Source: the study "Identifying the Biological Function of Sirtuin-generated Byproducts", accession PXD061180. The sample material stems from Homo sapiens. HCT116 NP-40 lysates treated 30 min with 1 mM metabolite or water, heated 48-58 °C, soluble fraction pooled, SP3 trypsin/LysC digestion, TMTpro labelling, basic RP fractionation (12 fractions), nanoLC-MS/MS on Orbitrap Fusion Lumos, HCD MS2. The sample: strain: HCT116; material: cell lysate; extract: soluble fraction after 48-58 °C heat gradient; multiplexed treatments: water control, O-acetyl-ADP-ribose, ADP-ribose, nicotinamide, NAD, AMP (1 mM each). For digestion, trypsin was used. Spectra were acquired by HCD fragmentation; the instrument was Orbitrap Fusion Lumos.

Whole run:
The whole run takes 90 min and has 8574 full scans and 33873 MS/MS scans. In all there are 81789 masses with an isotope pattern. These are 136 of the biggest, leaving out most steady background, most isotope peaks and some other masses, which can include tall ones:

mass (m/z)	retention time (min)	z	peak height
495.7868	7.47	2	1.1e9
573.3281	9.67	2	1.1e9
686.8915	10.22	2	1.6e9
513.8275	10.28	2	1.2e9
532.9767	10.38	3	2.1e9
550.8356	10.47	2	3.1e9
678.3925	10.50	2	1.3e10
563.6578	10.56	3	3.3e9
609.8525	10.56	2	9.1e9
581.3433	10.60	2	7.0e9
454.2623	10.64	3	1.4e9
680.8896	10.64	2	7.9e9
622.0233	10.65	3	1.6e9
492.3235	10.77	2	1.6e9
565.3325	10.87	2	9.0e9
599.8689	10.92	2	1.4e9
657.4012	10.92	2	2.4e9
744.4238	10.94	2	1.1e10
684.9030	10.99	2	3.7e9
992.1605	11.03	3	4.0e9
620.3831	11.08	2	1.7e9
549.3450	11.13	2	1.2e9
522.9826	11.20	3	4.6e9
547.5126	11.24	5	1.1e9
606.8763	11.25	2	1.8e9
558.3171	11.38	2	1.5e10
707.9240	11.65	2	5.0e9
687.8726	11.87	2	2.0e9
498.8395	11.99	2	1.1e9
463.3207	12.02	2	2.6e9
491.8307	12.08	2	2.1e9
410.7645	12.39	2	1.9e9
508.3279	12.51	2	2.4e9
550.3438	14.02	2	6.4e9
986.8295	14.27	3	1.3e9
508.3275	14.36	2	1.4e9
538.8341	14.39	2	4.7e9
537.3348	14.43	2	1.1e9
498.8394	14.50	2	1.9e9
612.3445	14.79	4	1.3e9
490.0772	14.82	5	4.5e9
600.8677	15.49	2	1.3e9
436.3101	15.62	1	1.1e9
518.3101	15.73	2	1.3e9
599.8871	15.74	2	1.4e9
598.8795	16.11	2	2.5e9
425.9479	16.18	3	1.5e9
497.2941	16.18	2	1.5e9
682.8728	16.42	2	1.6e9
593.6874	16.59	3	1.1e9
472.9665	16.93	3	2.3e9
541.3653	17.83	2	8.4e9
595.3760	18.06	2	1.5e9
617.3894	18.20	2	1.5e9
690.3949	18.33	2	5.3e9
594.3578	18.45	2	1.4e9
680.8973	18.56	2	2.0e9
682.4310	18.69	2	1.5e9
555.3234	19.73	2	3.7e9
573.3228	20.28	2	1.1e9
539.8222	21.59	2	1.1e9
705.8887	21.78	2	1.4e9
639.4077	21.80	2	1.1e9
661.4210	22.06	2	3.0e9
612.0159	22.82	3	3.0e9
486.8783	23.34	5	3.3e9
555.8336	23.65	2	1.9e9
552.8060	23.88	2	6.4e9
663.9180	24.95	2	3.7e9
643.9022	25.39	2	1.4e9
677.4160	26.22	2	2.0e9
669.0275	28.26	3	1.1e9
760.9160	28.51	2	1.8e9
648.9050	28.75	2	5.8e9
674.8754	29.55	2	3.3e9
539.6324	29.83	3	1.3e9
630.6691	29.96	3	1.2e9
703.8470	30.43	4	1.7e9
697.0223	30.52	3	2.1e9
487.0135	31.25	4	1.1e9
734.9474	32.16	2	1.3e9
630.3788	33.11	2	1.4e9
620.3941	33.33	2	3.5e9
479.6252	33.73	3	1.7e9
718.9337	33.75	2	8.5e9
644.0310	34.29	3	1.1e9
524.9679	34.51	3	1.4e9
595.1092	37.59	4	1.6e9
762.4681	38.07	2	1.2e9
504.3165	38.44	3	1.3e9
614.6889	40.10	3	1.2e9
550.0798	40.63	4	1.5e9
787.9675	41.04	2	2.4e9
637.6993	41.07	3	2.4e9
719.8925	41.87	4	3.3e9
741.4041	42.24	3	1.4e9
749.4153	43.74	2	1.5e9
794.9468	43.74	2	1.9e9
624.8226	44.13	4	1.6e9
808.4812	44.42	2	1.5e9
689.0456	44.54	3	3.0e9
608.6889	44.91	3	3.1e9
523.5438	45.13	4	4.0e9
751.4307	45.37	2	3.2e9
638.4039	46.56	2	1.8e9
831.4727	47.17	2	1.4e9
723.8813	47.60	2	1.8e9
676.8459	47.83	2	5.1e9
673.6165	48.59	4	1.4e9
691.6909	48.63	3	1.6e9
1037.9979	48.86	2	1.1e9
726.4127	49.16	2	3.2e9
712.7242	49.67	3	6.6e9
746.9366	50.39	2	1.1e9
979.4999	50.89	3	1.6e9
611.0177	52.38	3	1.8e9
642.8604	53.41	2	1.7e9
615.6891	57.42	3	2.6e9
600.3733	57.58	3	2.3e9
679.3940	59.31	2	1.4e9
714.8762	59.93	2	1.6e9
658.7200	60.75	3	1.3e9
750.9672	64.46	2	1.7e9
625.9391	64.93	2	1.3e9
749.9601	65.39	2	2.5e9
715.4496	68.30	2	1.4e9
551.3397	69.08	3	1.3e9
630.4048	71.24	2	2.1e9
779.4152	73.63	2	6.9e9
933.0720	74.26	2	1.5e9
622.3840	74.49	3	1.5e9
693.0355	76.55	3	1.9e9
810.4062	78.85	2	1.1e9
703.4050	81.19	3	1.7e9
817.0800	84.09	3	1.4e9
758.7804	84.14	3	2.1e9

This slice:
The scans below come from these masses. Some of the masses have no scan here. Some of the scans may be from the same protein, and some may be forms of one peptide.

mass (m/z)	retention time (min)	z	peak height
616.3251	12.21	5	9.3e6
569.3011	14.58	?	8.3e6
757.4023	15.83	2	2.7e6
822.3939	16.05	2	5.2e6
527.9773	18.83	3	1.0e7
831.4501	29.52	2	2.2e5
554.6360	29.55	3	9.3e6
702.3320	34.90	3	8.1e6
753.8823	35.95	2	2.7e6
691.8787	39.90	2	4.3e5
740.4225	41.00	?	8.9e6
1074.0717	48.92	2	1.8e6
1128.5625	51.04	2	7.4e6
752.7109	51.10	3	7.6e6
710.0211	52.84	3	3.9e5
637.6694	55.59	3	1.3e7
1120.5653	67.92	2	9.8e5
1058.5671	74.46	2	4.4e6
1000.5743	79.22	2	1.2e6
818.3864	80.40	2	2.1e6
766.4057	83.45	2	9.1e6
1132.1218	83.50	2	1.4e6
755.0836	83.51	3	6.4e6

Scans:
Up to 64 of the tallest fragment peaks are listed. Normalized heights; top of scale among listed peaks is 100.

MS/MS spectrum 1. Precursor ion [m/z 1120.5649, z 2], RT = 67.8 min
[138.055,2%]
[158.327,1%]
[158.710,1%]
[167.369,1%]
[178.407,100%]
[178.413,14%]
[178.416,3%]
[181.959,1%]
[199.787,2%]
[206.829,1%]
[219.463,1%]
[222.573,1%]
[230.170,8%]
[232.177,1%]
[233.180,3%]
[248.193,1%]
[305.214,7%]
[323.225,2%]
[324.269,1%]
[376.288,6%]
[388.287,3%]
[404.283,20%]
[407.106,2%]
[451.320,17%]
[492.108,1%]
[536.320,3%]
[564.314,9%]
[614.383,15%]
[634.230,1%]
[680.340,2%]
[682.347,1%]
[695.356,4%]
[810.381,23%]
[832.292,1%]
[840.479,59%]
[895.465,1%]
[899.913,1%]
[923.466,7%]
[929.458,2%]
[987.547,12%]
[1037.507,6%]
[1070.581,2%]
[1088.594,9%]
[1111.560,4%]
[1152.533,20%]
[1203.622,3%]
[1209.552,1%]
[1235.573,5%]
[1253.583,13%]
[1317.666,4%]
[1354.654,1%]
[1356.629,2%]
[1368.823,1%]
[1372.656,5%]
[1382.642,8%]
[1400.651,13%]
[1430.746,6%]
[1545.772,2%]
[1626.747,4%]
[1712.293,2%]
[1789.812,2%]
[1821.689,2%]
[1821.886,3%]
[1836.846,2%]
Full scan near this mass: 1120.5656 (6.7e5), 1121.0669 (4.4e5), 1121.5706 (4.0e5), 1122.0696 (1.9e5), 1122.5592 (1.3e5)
Suggested sequence: [+304.2071]-VC[+57.0215]MDLNDTFPEYK[+304.2071]
Conf.: 99%
Source protein: Guanine deaminase (GDA, Q9Y2T3)
Explained peaks:
y1	451.320
y2	614.383
y4	840.479
y5	987.547
y6	1088.594
y7	1203.622
y8	1317.666
y9	1430.746
y10	1545.772
y12	1836.846
b1	404.283
b2	564.314
b3	695.356
b4	810.381
b5	923.466
b6	1037.507
b7	1152.533
b8	1253.583
b9	1400.651
b11	1626.747
b12	1789.812
y6-H2O	1070.581
b8-H2O	1235.573
b9-H2O	1382.642
a1	376.288
a2	536.320
a5	895.465
a9	1372.656
precursor-H2O 2+	1111.560
int C[+57.0215]MD	407.106
cleaved tag	305.214

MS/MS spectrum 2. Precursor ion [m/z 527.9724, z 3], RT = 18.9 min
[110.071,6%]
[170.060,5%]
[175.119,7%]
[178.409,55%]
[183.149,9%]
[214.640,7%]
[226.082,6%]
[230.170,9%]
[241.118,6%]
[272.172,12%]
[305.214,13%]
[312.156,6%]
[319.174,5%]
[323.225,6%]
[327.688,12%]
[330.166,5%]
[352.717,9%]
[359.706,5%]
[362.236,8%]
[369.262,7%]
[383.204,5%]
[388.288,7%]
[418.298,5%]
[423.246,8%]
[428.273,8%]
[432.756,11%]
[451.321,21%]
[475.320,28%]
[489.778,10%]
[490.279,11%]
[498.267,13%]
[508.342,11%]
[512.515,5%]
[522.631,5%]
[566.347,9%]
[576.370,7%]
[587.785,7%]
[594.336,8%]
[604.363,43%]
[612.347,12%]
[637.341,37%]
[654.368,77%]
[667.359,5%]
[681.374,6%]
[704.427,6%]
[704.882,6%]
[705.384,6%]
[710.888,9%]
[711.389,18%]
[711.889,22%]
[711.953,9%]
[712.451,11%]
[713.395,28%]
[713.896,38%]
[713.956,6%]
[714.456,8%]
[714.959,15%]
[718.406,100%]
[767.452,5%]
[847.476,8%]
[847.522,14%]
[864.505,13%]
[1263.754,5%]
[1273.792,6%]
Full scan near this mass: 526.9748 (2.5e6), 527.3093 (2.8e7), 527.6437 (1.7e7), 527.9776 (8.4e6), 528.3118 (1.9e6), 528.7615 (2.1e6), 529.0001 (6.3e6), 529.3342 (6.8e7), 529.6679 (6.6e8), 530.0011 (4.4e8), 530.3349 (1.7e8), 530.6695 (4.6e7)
Suggested sequence: [+304.2071]-GLENPLPERPR
Conf.: 99%
Source protein: Serine/threonine-protein kinase PLK1 (PLK1, P53350)
Explained peaks:
y1	175.119
y2	272.172
y3	428.273
y3 2+	214.640
y5	654.368
y5 2+	327.688
y6	767.452
y7	864.505
y7 2+	432.756
y8 2+	489.778
b1	362.236
b2	475.320
b3	604.363
b4	718.406
y5-NH3	637.341
y5-NH3 2+	319.174
y7-NH3	847.476
a3	576.370
int PER	383.204
cleaved tag	305.214
y8 2+ isotope	490.279

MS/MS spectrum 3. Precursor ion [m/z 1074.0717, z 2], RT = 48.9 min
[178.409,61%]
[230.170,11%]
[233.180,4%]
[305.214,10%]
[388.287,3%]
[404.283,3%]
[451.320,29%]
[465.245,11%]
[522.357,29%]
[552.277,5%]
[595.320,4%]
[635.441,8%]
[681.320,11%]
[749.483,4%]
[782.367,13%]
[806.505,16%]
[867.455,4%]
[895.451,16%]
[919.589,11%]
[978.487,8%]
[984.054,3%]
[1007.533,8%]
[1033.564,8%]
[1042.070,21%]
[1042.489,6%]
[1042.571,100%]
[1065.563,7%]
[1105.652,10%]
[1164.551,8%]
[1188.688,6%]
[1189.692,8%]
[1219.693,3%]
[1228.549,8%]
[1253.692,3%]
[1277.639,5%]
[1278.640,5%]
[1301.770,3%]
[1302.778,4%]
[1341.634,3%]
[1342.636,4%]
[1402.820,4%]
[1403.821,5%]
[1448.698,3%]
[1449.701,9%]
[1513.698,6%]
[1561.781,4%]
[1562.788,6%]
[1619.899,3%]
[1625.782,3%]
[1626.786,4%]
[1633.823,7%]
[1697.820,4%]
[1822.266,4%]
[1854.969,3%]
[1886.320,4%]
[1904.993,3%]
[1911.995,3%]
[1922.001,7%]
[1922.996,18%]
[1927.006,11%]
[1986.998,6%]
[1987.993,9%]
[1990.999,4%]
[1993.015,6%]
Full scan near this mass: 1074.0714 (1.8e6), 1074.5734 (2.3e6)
Suggested sequence: [+304.2071]-C[+57.0215]SETLM[+15.9949]GELGNIAK[+304.2071]
Conf.: 99%
Source protein: Guanine deaminase (GDA, Q9Y2T3)
Explained peaks:
y1	451.320
y2	522.357
y3	635.441
y4	749.483
y5	806.505
y6	919.589
y8	1105.652
b1	465.245
b2	552.277
b3	681.320
b4	782.367
b5	895.451
b6	1042.489
b8	1228.549
b9	1341.634
b12	1625.782
y9-CH4SO	1188.688
y10-CH4SO	1301.770
y11-CH4SO	1402.820
b6-CH4SO	978.487
b8-CH4SO	1164.551
b9-CH4SO	1277.639
b11-CH4SO	1448.698
b12-CH4SO	1561.781
a5	867.455
precursor-CH4SO 2+	1042.070
precursor-NH3 2+	1065.563
cleaved tag	305.214
y9-CH4SO isotope	1189.692
b9-CH4SO isotope	1278.640
y10-CH4SO isotope	1302.778
b9 isotope	1342.636
y11-CH4SO isotope	1403.821
b12-CH4SO isotope	1562.788
b12 isotope	1626.786

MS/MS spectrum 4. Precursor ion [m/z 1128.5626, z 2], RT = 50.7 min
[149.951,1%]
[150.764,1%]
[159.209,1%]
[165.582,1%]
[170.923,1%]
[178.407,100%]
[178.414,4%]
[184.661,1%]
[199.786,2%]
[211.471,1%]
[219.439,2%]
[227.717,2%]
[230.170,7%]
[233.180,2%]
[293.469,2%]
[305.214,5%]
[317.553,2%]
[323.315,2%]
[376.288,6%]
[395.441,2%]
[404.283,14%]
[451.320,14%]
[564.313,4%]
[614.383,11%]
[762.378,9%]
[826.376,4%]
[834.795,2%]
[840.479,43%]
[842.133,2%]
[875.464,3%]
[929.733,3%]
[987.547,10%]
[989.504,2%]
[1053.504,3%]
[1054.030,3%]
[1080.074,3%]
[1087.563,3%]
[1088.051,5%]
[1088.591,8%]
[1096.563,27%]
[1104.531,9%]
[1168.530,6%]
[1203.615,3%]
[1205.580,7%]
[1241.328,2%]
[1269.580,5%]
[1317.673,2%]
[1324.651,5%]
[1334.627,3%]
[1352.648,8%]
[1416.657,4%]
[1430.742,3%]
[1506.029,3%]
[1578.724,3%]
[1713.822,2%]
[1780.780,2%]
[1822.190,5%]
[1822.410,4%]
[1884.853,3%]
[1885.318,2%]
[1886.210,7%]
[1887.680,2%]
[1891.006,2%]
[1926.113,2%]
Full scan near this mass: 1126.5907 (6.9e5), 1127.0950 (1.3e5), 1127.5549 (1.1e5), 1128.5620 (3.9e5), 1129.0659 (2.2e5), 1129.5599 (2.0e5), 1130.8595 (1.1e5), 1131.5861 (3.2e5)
Against scan 1, this peptide measures about 16.00 Da heavier. Recurring here: scan 1's y1, y2, y4, y5, y6, y7, y8 and y9. Shifted by that mass: that scan's b4 to 826.376, b6 to 1053.504, b7 to 1168.530, b8 to 1269.580, b9 to 1416.657.
Suggested sequence: [+304.2071]-VC[+57.0215]M[+15.9949]DLNDTFPEYK[+304.2071]
Conf.: 99%
Source protein: Guanine deaminase (GDA, Q9Y2T3)
Explained peaks:
y1	451.320
y2	614.383
y4	840.479
y5	987.547
y6	1088.591
y7	1203.615
y8	1317.673
y9	1430.742
b1	404.283
b2	564.313
b4	826.376
b6	1053.504
b7	1168.530
b8	1269.580
b9	1416.657
b4-CH4SO	762.378
b5-CH4SO	875.464
b6-CH4SO	989.504
b7-CH4SO	1104.531
b8-CH4SO	1205.580
b9-CH4SO	1352.648
a1	376.288
precursor-CH4SO 2+	1096.563
cleaved tag	305.214

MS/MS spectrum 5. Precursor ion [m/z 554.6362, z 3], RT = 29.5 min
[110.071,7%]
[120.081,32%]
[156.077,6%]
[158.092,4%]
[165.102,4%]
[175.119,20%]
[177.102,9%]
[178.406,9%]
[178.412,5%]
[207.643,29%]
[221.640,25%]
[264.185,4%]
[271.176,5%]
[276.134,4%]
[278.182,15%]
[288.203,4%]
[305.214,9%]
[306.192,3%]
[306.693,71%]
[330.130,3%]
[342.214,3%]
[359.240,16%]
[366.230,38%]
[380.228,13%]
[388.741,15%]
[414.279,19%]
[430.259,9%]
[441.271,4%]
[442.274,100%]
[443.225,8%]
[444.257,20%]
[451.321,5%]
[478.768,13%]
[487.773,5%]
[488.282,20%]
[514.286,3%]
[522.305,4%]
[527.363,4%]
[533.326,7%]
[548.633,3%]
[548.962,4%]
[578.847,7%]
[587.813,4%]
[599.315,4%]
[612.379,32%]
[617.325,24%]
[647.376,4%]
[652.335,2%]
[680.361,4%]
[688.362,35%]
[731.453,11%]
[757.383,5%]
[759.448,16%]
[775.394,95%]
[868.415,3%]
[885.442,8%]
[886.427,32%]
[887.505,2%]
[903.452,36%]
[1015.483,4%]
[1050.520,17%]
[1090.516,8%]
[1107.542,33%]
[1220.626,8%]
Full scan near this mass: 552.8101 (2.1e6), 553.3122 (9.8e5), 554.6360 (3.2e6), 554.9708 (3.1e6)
Suggested sequence: [+304.2071]-HLGFQSAEEALR
Conf.: 99%
Source protein: Ketohexokinase (KHK, P50053)
Explained peaks:
y1	175.119
y2	288.203
y3	359.240
y4	488.282
y5	617.325
y6	688.362
y7	775.394
y8	903.452
y9	1050.520
y10	1107.542
y11	1220.626
b1	442.274
b1 2+	221.640
b2 2+	278.182
b3	612.379
b3 2+	306.693
b4	759.448
b4 2+	380.228
b5	887.505
b5 2+	444.257
b6 2+	487.773
b8 2+	587.813
b9 2+	652.335
y1-NH3	158.092
y2-NH3	271.176
y3-NH3	342.214
y5-H2O	599.315
y7-H2O	757.383
y8-H2O	885.442
y8-NH3	886.427
y8-H2O 2+	443.225
y10-NH3	1090.516
b6-H2O 2+	478.768
b7-H2O 2+	514.286
a1	414.279
a2	527.363
a4	731.453
precursor-H2O 3+	548.633
precursor-NH3 3+	548.962
int FQ	276.134
int AEE	330.130
H immonium	110.071
F immonium	120.081
cleaved tag	305.214

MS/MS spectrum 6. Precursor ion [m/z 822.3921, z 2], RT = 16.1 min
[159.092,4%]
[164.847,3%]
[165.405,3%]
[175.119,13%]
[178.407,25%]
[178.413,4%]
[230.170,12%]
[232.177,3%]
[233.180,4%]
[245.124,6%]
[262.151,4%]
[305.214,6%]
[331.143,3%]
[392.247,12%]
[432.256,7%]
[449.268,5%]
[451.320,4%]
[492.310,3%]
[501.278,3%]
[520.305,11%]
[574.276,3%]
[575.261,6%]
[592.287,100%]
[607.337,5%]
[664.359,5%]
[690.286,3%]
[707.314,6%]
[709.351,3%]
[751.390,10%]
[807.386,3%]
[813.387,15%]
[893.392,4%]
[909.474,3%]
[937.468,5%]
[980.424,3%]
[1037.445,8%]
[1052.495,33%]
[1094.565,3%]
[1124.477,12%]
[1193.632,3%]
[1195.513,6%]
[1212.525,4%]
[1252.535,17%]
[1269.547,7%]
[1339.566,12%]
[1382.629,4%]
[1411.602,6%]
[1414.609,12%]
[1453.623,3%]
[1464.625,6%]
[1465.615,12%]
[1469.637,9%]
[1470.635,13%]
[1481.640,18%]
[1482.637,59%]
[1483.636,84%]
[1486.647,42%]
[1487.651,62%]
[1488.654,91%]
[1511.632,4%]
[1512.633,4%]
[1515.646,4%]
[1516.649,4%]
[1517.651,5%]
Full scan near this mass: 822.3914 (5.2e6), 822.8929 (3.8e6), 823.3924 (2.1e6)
Suggested sequence: [+304.2071]-SGASGSWDC[+57.0215]GLSR
Conf.: 99%
Source protein: Docking protein 1 (DOK1, Q99704)
Explained peaks:
y1	175.119
y2	262.151
y4	432.256
y5	592.287
y6	707.314
y7	893.392
y8	980.424
y9	1037.445
y10	1124.477
y11	1195.513
y12	1252.535
b1	392.247
b2	449.268
b3	520.305
b4	607.337
b5	664.359
b6	751.390
b7	937.468
b8	1052.495
b9	1212.525
b10	1269.547
b11	1382.629
y2-NH3	245.124
y5-H2O	574.276
y5-NH3	575.261
y6-NH3	690.286
a3	492.310
a7	909.474
precursor-H2O 2+	813.387
int C[+57.0215]GL	331.143
W immonium	159.092
cleaved tag	305.214

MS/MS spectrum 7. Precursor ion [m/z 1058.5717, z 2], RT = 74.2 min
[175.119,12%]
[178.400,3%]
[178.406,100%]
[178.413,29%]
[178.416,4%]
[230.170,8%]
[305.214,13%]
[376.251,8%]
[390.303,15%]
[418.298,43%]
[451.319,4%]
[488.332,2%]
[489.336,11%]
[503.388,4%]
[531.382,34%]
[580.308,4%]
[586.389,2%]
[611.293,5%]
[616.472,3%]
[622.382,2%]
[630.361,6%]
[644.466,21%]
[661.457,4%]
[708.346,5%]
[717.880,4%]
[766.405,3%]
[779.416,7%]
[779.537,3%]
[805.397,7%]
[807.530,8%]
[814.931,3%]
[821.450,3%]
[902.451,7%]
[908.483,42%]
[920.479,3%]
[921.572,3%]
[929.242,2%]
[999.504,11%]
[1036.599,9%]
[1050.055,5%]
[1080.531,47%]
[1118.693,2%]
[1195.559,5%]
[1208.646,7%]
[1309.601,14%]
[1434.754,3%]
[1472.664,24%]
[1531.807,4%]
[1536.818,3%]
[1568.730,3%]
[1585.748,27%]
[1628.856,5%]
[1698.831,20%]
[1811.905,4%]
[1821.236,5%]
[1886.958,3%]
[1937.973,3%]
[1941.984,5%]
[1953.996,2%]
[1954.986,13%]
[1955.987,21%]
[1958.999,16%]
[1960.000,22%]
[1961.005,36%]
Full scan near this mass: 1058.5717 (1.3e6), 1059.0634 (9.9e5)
Suggested sequence: [+304.2071]-LILYNDGDSLQYIER
Conf.: 90%
Source protein: Serine/threonine-protein kinase PLK1 (PLK1, P53350)
Explained peaks:
y1	175.119
y4	580.308
y6	821.450
y7	908.483
y9	1080.531
y10	1195.559
y11	1309.601
y12	1472.664
y13	1585.748
y14	1698.831
b1	418.298
b2	531.382
b3	644.466
b4	807.530
b5	921.572
b6	1036.599
b8	1208.646
b11	1536.818
y13-NH3	1568.730
a1	390.303
a2	503.388
a3	616.472
a4	779.537
precursor-NH3 2+	1050.055
cleaved tag	305.214

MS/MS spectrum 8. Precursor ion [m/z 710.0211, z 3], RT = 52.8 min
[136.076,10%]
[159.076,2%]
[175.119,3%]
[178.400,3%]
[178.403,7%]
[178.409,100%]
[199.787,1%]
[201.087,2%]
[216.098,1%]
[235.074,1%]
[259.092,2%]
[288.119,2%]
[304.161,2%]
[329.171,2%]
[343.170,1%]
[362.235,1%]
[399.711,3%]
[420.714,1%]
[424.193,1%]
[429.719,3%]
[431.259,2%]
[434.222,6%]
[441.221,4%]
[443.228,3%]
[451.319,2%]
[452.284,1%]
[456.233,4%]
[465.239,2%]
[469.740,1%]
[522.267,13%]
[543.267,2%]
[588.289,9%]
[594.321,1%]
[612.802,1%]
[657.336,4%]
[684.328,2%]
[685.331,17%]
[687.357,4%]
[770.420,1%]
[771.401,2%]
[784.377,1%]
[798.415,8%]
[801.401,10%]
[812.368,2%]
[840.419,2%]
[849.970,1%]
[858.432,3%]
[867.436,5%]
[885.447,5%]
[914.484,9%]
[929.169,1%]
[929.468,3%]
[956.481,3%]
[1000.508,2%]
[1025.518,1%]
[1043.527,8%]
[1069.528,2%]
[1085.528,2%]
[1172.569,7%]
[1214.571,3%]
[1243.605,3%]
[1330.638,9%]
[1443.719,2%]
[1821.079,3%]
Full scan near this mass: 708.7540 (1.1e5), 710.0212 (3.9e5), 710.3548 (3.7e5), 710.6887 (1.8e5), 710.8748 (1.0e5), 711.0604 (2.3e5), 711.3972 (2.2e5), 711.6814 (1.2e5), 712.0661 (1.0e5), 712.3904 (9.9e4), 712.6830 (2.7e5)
Suggested sequence: [+304.2071]-GC[+57.0215]YLSAEELNVFHER
Conf.: 99%
Source protein: Guanine deaminase (GDA, Q9Y2T3)
Explained peaks:
y1	175.119
y2	304.161
y3	441.221
y4	588.289
y5	687.357
y6	801.401
y7	914.484
y8	1043.527
y9	1172.569
y10	1243.605
y11	1330.638
y12	1443.719
b1	362.235
b2	522.267
b3	685.331
b4	798.415
b5	885.447
b6	956.481
b7	1085.528
b8	1214.571
y3-NH3	424.193
y6-NH3	784.377
y8-H2O	1025.518
b5-H2O	867.436
a3	657.336
a4	770.420
int SA	159.076
int AE	201.087
int EE	259.092
int SAE	288.119
Y immonium	136.076

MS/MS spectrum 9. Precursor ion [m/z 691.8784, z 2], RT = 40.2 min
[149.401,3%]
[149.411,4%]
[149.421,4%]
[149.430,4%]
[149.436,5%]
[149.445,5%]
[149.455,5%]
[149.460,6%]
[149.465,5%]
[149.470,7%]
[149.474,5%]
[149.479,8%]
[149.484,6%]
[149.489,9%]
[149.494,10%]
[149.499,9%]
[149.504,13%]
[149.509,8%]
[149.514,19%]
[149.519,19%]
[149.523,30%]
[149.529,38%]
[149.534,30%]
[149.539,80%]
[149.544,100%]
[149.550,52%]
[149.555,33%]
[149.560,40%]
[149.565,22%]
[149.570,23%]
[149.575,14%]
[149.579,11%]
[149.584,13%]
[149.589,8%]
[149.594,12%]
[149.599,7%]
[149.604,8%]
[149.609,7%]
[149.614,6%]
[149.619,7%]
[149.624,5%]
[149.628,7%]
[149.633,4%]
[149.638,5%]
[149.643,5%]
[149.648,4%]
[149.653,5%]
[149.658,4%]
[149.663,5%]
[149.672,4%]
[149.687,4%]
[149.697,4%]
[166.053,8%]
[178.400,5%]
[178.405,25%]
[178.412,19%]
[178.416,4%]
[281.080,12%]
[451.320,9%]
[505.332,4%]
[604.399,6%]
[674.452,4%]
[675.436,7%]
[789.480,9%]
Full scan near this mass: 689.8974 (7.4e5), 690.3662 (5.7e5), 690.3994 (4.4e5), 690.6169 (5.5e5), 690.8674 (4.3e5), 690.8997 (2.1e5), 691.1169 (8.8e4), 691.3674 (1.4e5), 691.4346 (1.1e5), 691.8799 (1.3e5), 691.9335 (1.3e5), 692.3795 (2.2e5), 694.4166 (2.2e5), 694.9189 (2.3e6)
Suggested sequence: unassigned

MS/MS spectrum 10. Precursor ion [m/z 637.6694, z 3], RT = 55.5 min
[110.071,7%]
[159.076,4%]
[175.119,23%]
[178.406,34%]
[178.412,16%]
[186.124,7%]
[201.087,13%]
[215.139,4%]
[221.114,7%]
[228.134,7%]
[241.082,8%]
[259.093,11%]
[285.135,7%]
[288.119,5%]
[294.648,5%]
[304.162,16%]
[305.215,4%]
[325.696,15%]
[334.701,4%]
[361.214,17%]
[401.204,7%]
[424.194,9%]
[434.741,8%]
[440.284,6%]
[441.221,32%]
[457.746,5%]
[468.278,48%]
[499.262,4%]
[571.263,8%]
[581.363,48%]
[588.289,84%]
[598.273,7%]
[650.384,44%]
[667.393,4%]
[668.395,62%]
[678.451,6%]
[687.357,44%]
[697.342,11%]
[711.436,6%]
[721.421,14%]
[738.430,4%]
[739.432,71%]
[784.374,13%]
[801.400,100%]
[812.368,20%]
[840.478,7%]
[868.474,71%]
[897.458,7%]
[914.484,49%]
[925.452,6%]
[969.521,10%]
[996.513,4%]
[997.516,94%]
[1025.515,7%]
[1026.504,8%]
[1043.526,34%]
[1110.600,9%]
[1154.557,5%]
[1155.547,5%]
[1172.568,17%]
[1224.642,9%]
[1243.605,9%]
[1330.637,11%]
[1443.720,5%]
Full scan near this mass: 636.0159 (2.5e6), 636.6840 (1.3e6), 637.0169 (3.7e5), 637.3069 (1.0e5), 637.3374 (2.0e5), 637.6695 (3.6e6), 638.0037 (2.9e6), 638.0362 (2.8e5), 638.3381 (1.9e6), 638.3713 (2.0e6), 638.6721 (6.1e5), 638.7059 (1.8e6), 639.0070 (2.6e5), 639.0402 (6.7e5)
Compared with scan 8, the neutral mass is about 217.06 Da lighter. Shared peaks include that scan's y5, y6, y7, y8, y9, y10, y11 and y12. Shifted by that mass: scan 8's b3 to 468.278 (b1 here), b4 to 581.363 (b2 here), b5 to 668.395 (b3 here), b6 to 739.432 (b4 here), b7 to 868.474 (b5 here).
Suggested sequence: [+304.2071]-YLSAEELNVFHER
Conf.: 99%
Source protein: Guanine deaminase (GDA, Q9Y2T3)
Explained peaks:
y1	175.119
y2	304.162
y3	441.221
y3 2+	221.114
y4	588.289
y4 2+	294.648
y5	687.357
y6	801.400
y6 2+	401.204
y7	914.484
y7 2+	457.746
y8	1043.526
y9	1172.568
y10	1243.605
y11	1330.637
y12	1443.720
b1	468.278
b2	581.363
b3	668.395
b4	739.432
b5	868.474
b6	997.516
b7	1110.600
b8	1224.642
y3-NH3	424.194
y4-NH3	571.263
y6-NH3	784.374
y7-NH3	897.458
y8-H2O	1025.515
y8-NH3	1026.504
y9-H2O	1154.557
y9-NH3	1155.547
b3-H2O	650.384
b4-H2O	721.421
a1	440.284
a4	711.436
a5	840.478
a6	969.521
int SA	159.076
int AE	201.087
int LN	228.134
int EE-H2O	241.082
int EE	259.093
int FH	285.135
int SAE	288.119
H immonium	110.071
cleaved tag	305.215

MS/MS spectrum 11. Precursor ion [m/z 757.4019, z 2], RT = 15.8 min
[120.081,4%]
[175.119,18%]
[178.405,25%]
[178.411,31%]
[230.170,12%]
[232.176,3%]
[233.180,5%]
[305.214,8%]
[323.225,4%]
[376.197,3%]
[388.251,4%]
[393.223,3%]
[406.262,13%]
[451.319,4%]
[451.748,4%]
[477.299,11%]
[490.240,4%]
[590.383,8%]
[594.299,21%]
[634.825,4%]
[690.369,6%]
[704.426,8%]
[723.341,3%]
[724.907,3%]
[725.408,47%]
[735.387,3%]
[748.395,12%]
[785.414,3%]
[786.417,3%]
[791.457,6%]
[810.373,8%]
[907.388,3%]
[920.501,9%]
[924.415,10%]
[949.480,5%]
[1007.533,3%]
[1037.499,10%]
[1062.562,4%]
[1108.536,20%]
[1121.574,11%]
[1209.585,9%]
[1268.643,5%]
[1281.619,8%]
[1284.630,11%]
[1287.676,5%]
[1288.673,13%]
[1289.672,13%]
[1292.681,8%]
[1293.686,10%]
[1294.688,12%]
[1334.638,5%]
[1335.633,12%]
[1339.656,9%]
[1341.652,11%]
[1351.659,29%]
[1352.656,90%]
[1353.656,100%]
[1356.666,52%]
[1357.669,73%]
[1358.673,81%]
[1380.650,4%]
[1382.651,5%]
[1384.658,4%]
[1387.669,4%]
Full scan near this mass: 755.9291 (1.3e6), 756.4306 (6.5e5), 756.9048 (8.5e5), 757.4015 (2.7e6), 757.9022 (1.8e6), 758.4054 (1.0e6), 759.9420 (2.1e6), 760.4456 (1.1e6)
Suggested sequence: [+304.2071]-TALNSESNFAR
Conf.: 99%
Source protein: Citrate synthase, mitochondrial (CS, O75390)
Explained peaks:
y1	175.119
y3	393.223
y5	594.299
y6	723.341
y7	810.373
y8	924.415
y9	1037.499
y10	1108.536
b1	406.262
b2	477.299
b3	590.383
b4	704.426
b5	791.457
b6	920.501
b7	1007.533
b8	1121.574
b9	1268.643
y3-NH3	376.197
y4-NH3	490.240
y8-NH3	907.388
precursor-H2O 2+	748.395
F immonium	120.081
cleaved tag	305.214

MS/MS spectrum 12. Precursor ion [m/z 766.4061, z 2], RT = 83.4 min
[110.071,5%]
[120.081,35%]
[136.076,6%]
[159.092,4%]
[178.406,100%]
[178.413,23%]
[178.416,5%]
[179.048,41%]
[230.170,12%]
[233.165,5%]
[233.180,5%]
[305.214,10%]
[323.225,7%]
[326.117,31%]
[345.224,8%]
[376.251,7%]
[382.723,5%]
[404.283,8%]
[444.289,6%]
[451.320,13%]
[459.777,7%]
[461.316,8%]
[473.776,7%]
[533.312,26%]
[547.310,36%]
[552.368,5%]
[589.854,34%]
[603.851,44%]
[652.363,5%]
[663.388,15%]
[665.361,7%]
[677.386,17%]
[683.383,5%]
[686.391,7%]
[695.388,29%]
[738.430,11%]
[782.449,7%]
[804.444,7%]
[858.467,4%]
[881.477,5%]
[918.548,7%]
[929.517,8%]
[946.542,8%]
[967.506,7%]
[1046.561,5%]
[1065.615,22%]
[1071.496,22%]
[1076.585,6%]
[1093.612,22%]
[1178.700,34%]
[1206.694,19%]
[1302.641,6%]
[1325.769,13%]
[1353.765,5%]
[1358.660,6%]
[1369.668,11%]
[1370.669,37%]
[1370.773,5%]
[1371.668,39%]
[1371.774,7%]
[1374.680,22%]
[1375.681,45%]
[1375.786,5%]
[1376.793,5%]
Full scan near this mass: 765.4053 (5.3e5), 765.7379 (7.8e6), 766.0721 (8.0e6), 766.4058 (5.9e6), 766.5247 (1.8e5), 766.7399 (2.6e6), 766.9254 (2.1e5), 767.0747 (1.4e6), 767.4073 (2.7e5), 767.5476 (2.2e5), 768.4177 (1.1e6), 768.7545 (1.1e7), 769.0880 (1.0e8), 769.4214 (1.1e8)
Suggested sequence: [+304.2071]-RPPSGFFLFC[+57.0215]
Conf.: 98%
Source protein: High mobility group protein B3 (HMGB3, O15347)
Explained peaks:
y1	179.048
y2	326.117
y9	1071.496
b1	461.316
b6	946.542
b6 2+	473.776
b7	1093.612
b7 2+	547.310
b8	1206.694
b8 2+	603.851
b9	1353.765
b9 2+	677.386
b5-NH3	782.449
b6-NH3	929.517
b7-NH3	1076.585
a6	918.548
a7	1065.615
a8	1178.700
a9	1325.769
F immonium	120.081
cleaved tag	305.214

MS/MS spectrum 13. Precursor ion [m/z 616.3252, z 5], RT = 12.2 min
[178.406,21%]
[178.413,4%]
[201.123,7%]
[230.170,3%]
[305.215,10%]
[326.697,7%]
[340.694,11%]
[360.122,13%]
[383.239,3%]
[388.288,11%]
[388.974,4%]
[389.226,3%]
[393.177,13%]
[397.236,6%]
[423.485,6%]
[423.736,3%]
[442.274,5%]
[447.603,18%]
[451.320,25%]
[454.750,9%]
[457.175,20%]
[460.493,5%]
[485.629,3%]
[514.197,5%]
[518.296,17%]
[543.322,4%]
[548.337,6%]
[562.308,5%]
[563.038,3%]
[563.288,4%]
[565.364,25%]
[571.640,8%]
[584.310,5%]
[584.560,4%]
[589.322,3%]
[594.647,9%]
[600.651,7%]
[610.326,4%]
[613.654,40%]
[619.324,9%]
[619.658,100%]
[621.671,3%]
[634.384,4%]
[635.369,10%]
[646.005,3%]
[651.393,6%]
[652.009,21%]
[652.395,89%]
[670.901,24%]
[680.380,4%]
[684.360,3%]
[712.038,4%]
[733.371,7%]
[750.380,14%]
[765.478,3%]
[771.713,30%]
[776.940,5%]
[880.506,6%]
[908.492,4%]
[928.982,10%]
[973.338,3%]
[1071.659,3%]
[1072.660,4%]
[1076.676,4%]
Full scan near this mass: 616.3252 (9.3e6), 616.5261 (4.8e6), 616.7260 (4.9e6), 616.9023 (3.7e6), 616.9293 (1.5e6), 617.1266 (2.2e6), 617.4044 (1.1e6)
Suggested sequence: [+304.2071]-HTHIDK[+304.2071]PDC[+57.0215]SGPPM[+15.9949]DISNK[+304.2071]
Conf.: 99%
Source protein: Transmembrane 9 superfamily member 2 (TM9SF2, Q99805)
Explained peaks:
y1	451.320
y2	565.364
y3	652.395
y4	765.478
y4 2+	383.239
y5	880.506
b1	442.274
b2	543.322
b3	680.380
b3 2+	340.694
b4 2+	397.236
b5	908.492
b5 2+	454.750
b6 2+	670.901
b6 3+	447.603
b8 2+	776.940
b8 3+	518.296
b9 3+	571.640
b10 3+	600.651
b11 2+	928.982
b11 3+	619.658
b12 3+	652.009
b13 3+	684.360
b14 3+	733.371
b15 3+	771.713
y2-NH3	548.337
y3-H2O	634.384
y3-NH3	635.369
int IS	201.123
int PM[+15.9949]D	360.122
int PPM[+15.9949]D	457.175
cleaved tag	305.215

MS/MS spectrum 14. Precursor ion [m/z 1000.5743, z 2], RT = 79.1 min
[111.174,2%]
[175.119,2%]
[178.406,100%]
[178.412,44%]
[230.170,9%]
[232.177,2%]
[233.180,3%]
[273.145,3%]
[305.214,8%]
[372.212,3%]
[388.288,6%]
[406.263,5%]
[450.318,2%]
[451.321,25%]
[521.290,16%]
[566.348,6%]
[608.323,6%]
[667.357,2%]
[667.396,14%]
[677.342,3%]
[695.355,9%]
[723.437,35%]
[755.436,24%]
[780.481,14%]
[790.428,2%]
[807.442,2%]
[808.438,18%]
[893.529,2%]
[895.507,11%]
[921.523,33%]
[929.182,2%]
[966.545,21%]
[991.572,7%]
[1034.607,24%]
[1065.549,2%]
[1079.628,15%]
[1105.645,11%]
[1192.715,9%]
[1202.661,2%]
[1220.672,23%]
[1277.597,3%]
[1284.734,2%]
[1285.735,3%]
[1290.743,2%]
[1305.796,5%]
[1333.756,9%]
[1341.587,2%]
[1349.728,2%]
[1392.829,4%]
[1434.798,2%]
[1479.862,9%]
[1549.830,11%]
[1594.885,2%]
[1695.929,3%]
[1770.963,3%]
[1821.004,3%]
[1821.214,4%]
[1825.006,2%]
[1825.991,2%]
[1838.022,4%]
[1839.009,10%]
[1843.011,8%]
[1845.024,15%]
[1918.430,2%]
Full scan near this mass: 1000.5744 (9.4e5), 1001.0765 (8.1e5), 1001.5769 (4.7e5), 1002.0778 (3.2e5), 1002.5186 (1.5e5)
Suggested sequence: [+304.2071]-TDSSLLLADITDK[+304.2071]
Conf.: 99%
Source protein: Guanine deaminase (GDA, Q9Y2T3)
Explained peaks:
y1	451.321
y2	566.348
y3	667.396
y4	780.481
y5	895.507
y6	966.545
y7	1079.628
y8	1192.715
y9	1305.796
y10	1392.829
y11	1479.862
y12	1594.885
b1	406.263
b2	521.290
b3	608.323
b4	695.355
b5	808.438
b6	921.523
b7	1034.607
b8	1105.645
b9	1220.672
b10	1333.756
b11	1434.798
b12	1549.830
b4-H2O	677.342
b5-H2O	790.428
b9-H2O	1202.661
a4	667.357
a6	893.529
precursor-H2O 2+	991.572
cleaved tag	305.214

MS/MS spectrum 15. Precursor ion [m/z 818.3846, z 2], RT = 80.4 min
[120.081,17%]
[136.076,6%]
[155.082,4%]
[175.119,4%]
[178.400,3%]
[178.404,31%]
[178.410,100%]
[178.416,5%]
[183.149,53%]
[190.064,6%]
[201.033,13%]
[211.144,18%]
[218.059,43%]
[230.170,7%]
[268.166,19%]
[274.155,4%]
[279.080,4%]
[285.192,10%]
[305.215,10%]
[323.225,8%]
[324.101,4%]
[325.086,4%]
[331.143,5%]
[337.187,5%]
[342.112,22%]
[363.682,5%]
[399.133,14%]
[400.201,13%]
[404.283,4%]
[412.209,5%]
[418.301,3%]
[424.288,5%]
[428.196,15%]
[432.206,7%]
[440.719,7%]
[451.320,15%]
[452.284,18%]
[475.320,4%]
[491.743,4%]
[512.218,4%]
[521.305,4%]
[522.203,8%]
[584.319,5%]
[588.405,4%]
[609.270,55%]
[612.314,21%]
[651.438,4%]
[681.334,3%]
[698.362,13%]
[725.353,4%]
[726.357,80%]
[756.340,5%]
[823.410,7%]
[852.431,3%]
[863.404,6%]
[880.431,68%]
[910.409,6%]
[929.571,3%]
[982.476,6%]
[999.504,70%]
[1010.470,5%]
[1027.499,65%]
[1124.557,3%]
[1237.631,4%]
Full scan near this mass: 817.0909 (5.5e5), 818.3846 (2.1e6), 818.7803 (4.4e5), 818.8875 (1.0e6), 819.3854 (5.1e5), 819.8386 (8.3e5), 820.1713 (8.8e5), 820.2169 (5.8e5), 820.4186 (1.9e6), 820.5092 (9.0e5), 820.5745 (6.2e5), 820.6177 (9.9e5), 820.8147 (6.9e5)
Suggested sequence: [+304.2071]-FC[+57.0215]NPGFPIGC[+57.0215]Y
Conf.: 99%
Source protein: Transmembrane 9 superfamily member 2 (TM9SF2, Q99805)
Explained peaks:
y2	342.112
y3	399.133
y4	512.218
y5	609.270
y6	756.340
y8	910.409
b1	452.284
b2	612.314
b3	726.357
b4	823.410
b5	880.431
b6	1027.499
b7	1124.557
b8	1237.631
y2-H2O	324.101
b5-NH3	863.404
b6-NH3	1010.470
a1	424.288
a2	584.319
a3	698.362
a5	852.431
a6	999.504
int PG	155.082
int PI-CO	183.149
int GC[+57.0215]-CO	190.064
int PI	211.144
int GC[+57.0215]	218.059
int PIG	268.166
int IGC[+57.0215]	331.143
int PIGC[+57.0215]	428.196
F immonium	120.081
Y immonium	136.076
cleaved tag	305.215

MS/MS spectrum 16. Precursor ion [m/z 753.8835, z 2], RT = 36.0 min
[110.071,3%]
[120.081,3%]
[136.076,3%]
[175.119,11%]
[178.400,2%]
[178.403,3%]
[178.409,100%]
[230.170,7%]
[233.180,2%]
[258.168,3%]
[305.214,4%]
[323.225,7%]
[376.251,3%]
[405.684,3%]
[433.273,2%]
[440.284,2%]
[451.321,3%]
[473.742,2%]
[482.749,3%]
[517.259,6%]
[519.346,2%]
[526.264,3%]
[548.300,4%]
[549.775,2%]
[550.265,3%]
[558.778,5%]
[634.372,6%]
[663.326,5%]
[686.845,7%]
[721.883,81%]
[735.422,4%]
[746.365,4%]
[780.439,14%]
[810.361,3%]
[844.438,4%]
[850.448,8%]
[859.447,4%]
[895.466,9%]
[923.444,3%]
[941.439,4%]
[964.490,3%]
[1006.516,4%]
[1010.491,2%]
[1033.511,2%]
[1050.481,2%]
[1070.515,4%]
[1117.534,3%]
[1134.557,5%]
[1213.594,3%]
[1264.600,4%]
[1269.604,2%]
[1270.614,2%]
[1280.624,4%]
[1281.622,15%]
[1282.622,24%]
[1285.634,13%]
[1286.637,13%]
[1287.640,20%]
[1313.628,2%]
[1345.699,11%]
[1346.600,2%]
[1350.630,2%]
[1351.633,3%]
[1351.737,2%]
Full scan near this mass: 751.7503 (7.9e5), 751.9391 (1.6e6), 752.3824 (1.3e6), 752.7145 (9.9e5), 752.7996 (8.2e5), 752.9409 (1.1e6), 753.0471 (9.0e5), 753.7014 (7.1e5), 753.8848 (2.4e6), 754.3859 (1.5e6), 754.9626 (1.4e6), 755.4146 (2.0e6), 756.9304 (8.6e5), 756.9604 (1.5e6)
Suggested sequence: [+304.2071]-QDDM[+15.9949]LFYVR
Conf.: 90%
Source protein: Uncharacterized protein KIAA0930 (KIAA0930, Q6ICG6)
Explained peaks:
y1	175.119
y6	844.438
b1	433.273
b2	548.300
b3	663.326
b4	810.361
b5	923.444
b6	1070.515
y6-CH4SO	780.439
y7-CH4SO	895.466
y8-CH4SO	1010.491
b4-CH4SO	746.365
b5-CH4SO	859.447
b6-CH4SO	1006.516
precursor-CH4SO 2+	721.883
F immonium	120.081
Y immonium	136.076
cleaved tag	305.214

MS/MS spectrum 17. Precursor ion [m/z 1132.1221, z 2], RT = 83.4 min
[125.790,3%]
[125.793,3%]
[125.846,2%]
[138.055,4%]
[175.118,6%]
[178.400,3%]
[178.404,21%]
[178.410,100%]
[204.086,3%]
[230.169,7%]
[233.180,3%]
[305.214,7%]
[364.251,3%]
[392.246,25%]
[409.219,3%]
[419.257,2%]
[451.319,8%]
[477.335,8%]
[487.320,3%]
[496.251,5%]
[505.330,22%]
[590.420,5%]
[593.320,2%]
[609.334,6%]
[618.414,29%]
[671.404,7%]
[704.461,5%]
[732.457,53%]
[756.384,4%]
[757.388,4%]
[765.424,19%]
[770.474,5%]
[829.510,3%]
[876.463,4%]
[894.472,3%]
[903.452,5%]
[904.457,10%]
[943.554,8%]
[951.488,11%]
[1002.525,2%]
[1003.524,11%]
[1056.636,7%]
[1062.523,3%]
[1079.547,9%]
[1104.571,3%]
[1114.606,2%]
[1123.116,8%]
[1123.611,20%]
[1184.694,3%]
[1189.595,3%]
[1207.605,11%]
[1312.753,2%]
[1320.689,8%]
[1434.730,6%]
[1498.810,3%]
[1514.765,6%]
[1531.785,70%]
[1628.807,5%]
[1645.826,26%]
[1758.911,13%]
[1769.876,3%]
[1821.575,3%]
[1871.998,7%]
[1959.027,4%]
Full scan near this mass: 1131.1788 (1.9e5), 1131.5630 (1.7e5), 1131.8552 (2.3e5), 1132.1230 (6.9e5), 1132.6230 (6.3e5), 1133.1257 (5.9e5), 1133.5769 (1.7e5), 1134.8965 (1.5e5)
Suggested sequence: [+304.2071]-SLLNPNLQQGEGVLSSFR
Conf.: 99%
Source protein: Ankyrin repeat domain-containing protein 46 (ANKRD46, Q86W74)
Explained peaks:
y1	175.118
y3	409.219
y4	496.251
y5	609.334
y7	765.424
y8	894.472
y9	951.488
y10	1079.547
y11	1207.605
y12	1320.689
y13	1434.730
y14	1531.785
y15	1645.826
y16	1758.911
y17	1871.998
b1	392.246
b2	505.330
b3	618.414
b4	732.457
b5	829.510
b6	943.554
b7	1056.636
b8	1184.694
b9	1312.753
b11	1498.810
y8-H2O	876.463
y10-NH3	1062.523
y11-H2O	1189.595
y14-NH3	1514.765
y14-H2O 2+	757.388
y15-NH3	1628.807
b2-H2O	487.320
a1	364.251
a2	477.335
a3	590.420
a4	704.461
precursor-H2O 2+	1123.116
precursor-NH3 2+	1123.611
cleaved tag	305.214

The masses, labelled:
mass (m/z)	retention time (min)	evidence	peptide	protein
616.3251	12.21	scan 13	[+304.2071]-HTHIDK[+304.2071]PDC[+57.0215]SGPPM[+15.9949]DISNK[+304.2071]	TM9SF2
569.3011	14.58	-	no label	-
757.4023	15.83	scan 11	[+304.2071]-TALNSESNFAR	CS
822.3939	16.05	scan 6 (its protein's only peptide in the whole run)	[+304.2071]-SGASGSWDC[+57.0215]GLSR	DOK1 (rests on one peptide)
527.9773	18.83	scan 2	[+304.2071]-GLENPLPERPR	PLK1
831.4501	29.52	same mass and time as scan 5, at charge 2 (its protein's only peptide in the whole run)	[+304.2071]-HLGFQSAEEALR	KHK (rests on one peptide)
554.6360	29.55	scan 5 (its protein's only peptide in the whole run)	[+304.2071]-HLGFQSAEEALR	KHK (rests on one peptide)
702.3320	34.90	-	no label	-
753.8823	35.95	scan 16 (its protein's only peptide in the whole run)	[+304.2071]-QDDM[+15.9949]LFYVR	KIAA0930 (rests on one peptide)
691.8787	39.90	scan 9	no label	-
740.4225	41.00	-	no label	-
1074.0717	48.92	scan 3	[+304.2071]-C[+57.0215]SETLM[+15.9949]GELGNIAK[+304.2071]	GDA
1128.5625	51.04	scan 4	[+304.2071]-VC[+57.0215]M[+15.9949]DLNDTFPEYK[+304.2071]	GDA
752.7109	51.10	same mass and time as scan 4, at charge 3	[+304.2071]-VC[+57.0215]M[+15.9949]DLNDTFPEYK[+304.2071]	GDA
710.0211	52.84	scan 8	[+304.2071]-GC[+57.0215]YLSAEELNVFHER	GDA
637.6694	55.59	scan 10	[+304.2071]-YLSAEELNVFHER	GDA
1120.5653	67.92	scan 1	[+304.2071]-VC[+57.0215]MDLNDTFPEYK[+304.2071]	GDA
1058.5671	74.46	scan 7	[+304.2071]-LILYNDGDSLQYIER	PLK1
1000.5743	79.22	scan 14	[+304.2071]-TDSSLLLADITDK[+304.2071]	GDA
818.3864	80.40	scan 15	[+304.2071]-FC[+57.0215]NPGFPIGC[+57.0215]Y	TM9SF2
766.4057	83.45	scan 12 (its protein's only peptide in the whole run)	[+304.2071]-RPPSGFFLFC[+57.0215]	HMGB3 (rests on one peptide)
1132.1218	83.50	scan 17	[+304.2071]-SLLNPNLQQGEGVLSSFR	ANKRD46
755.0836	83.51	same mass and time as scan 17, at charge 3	[+304.2071]-SLLNPNLQQGEGVLSSFR	ANKRD46

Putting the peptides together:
- Scans 1, 3, 4, 8, 10 and 14: 5 peptides of Guanine deaminase (GDA, Q9Y2T3). These scans cover residues 147-159, 169-181, 218-231 and 280-294 of its 454 residues.
- Scans 2 and 7: 2 peptides of Serine/threonine-protein kinase PLK1 (PLK1, P53350). These scans cover residues 346-356 and 442-456 of its 603 residues.
- Scans 13 and 15: 2 peptides of Transmembrane 9 superfamily member 2 (TM9SF2, Q99805). These scans cover residues 173-183 and 242-260 of its 663 residues.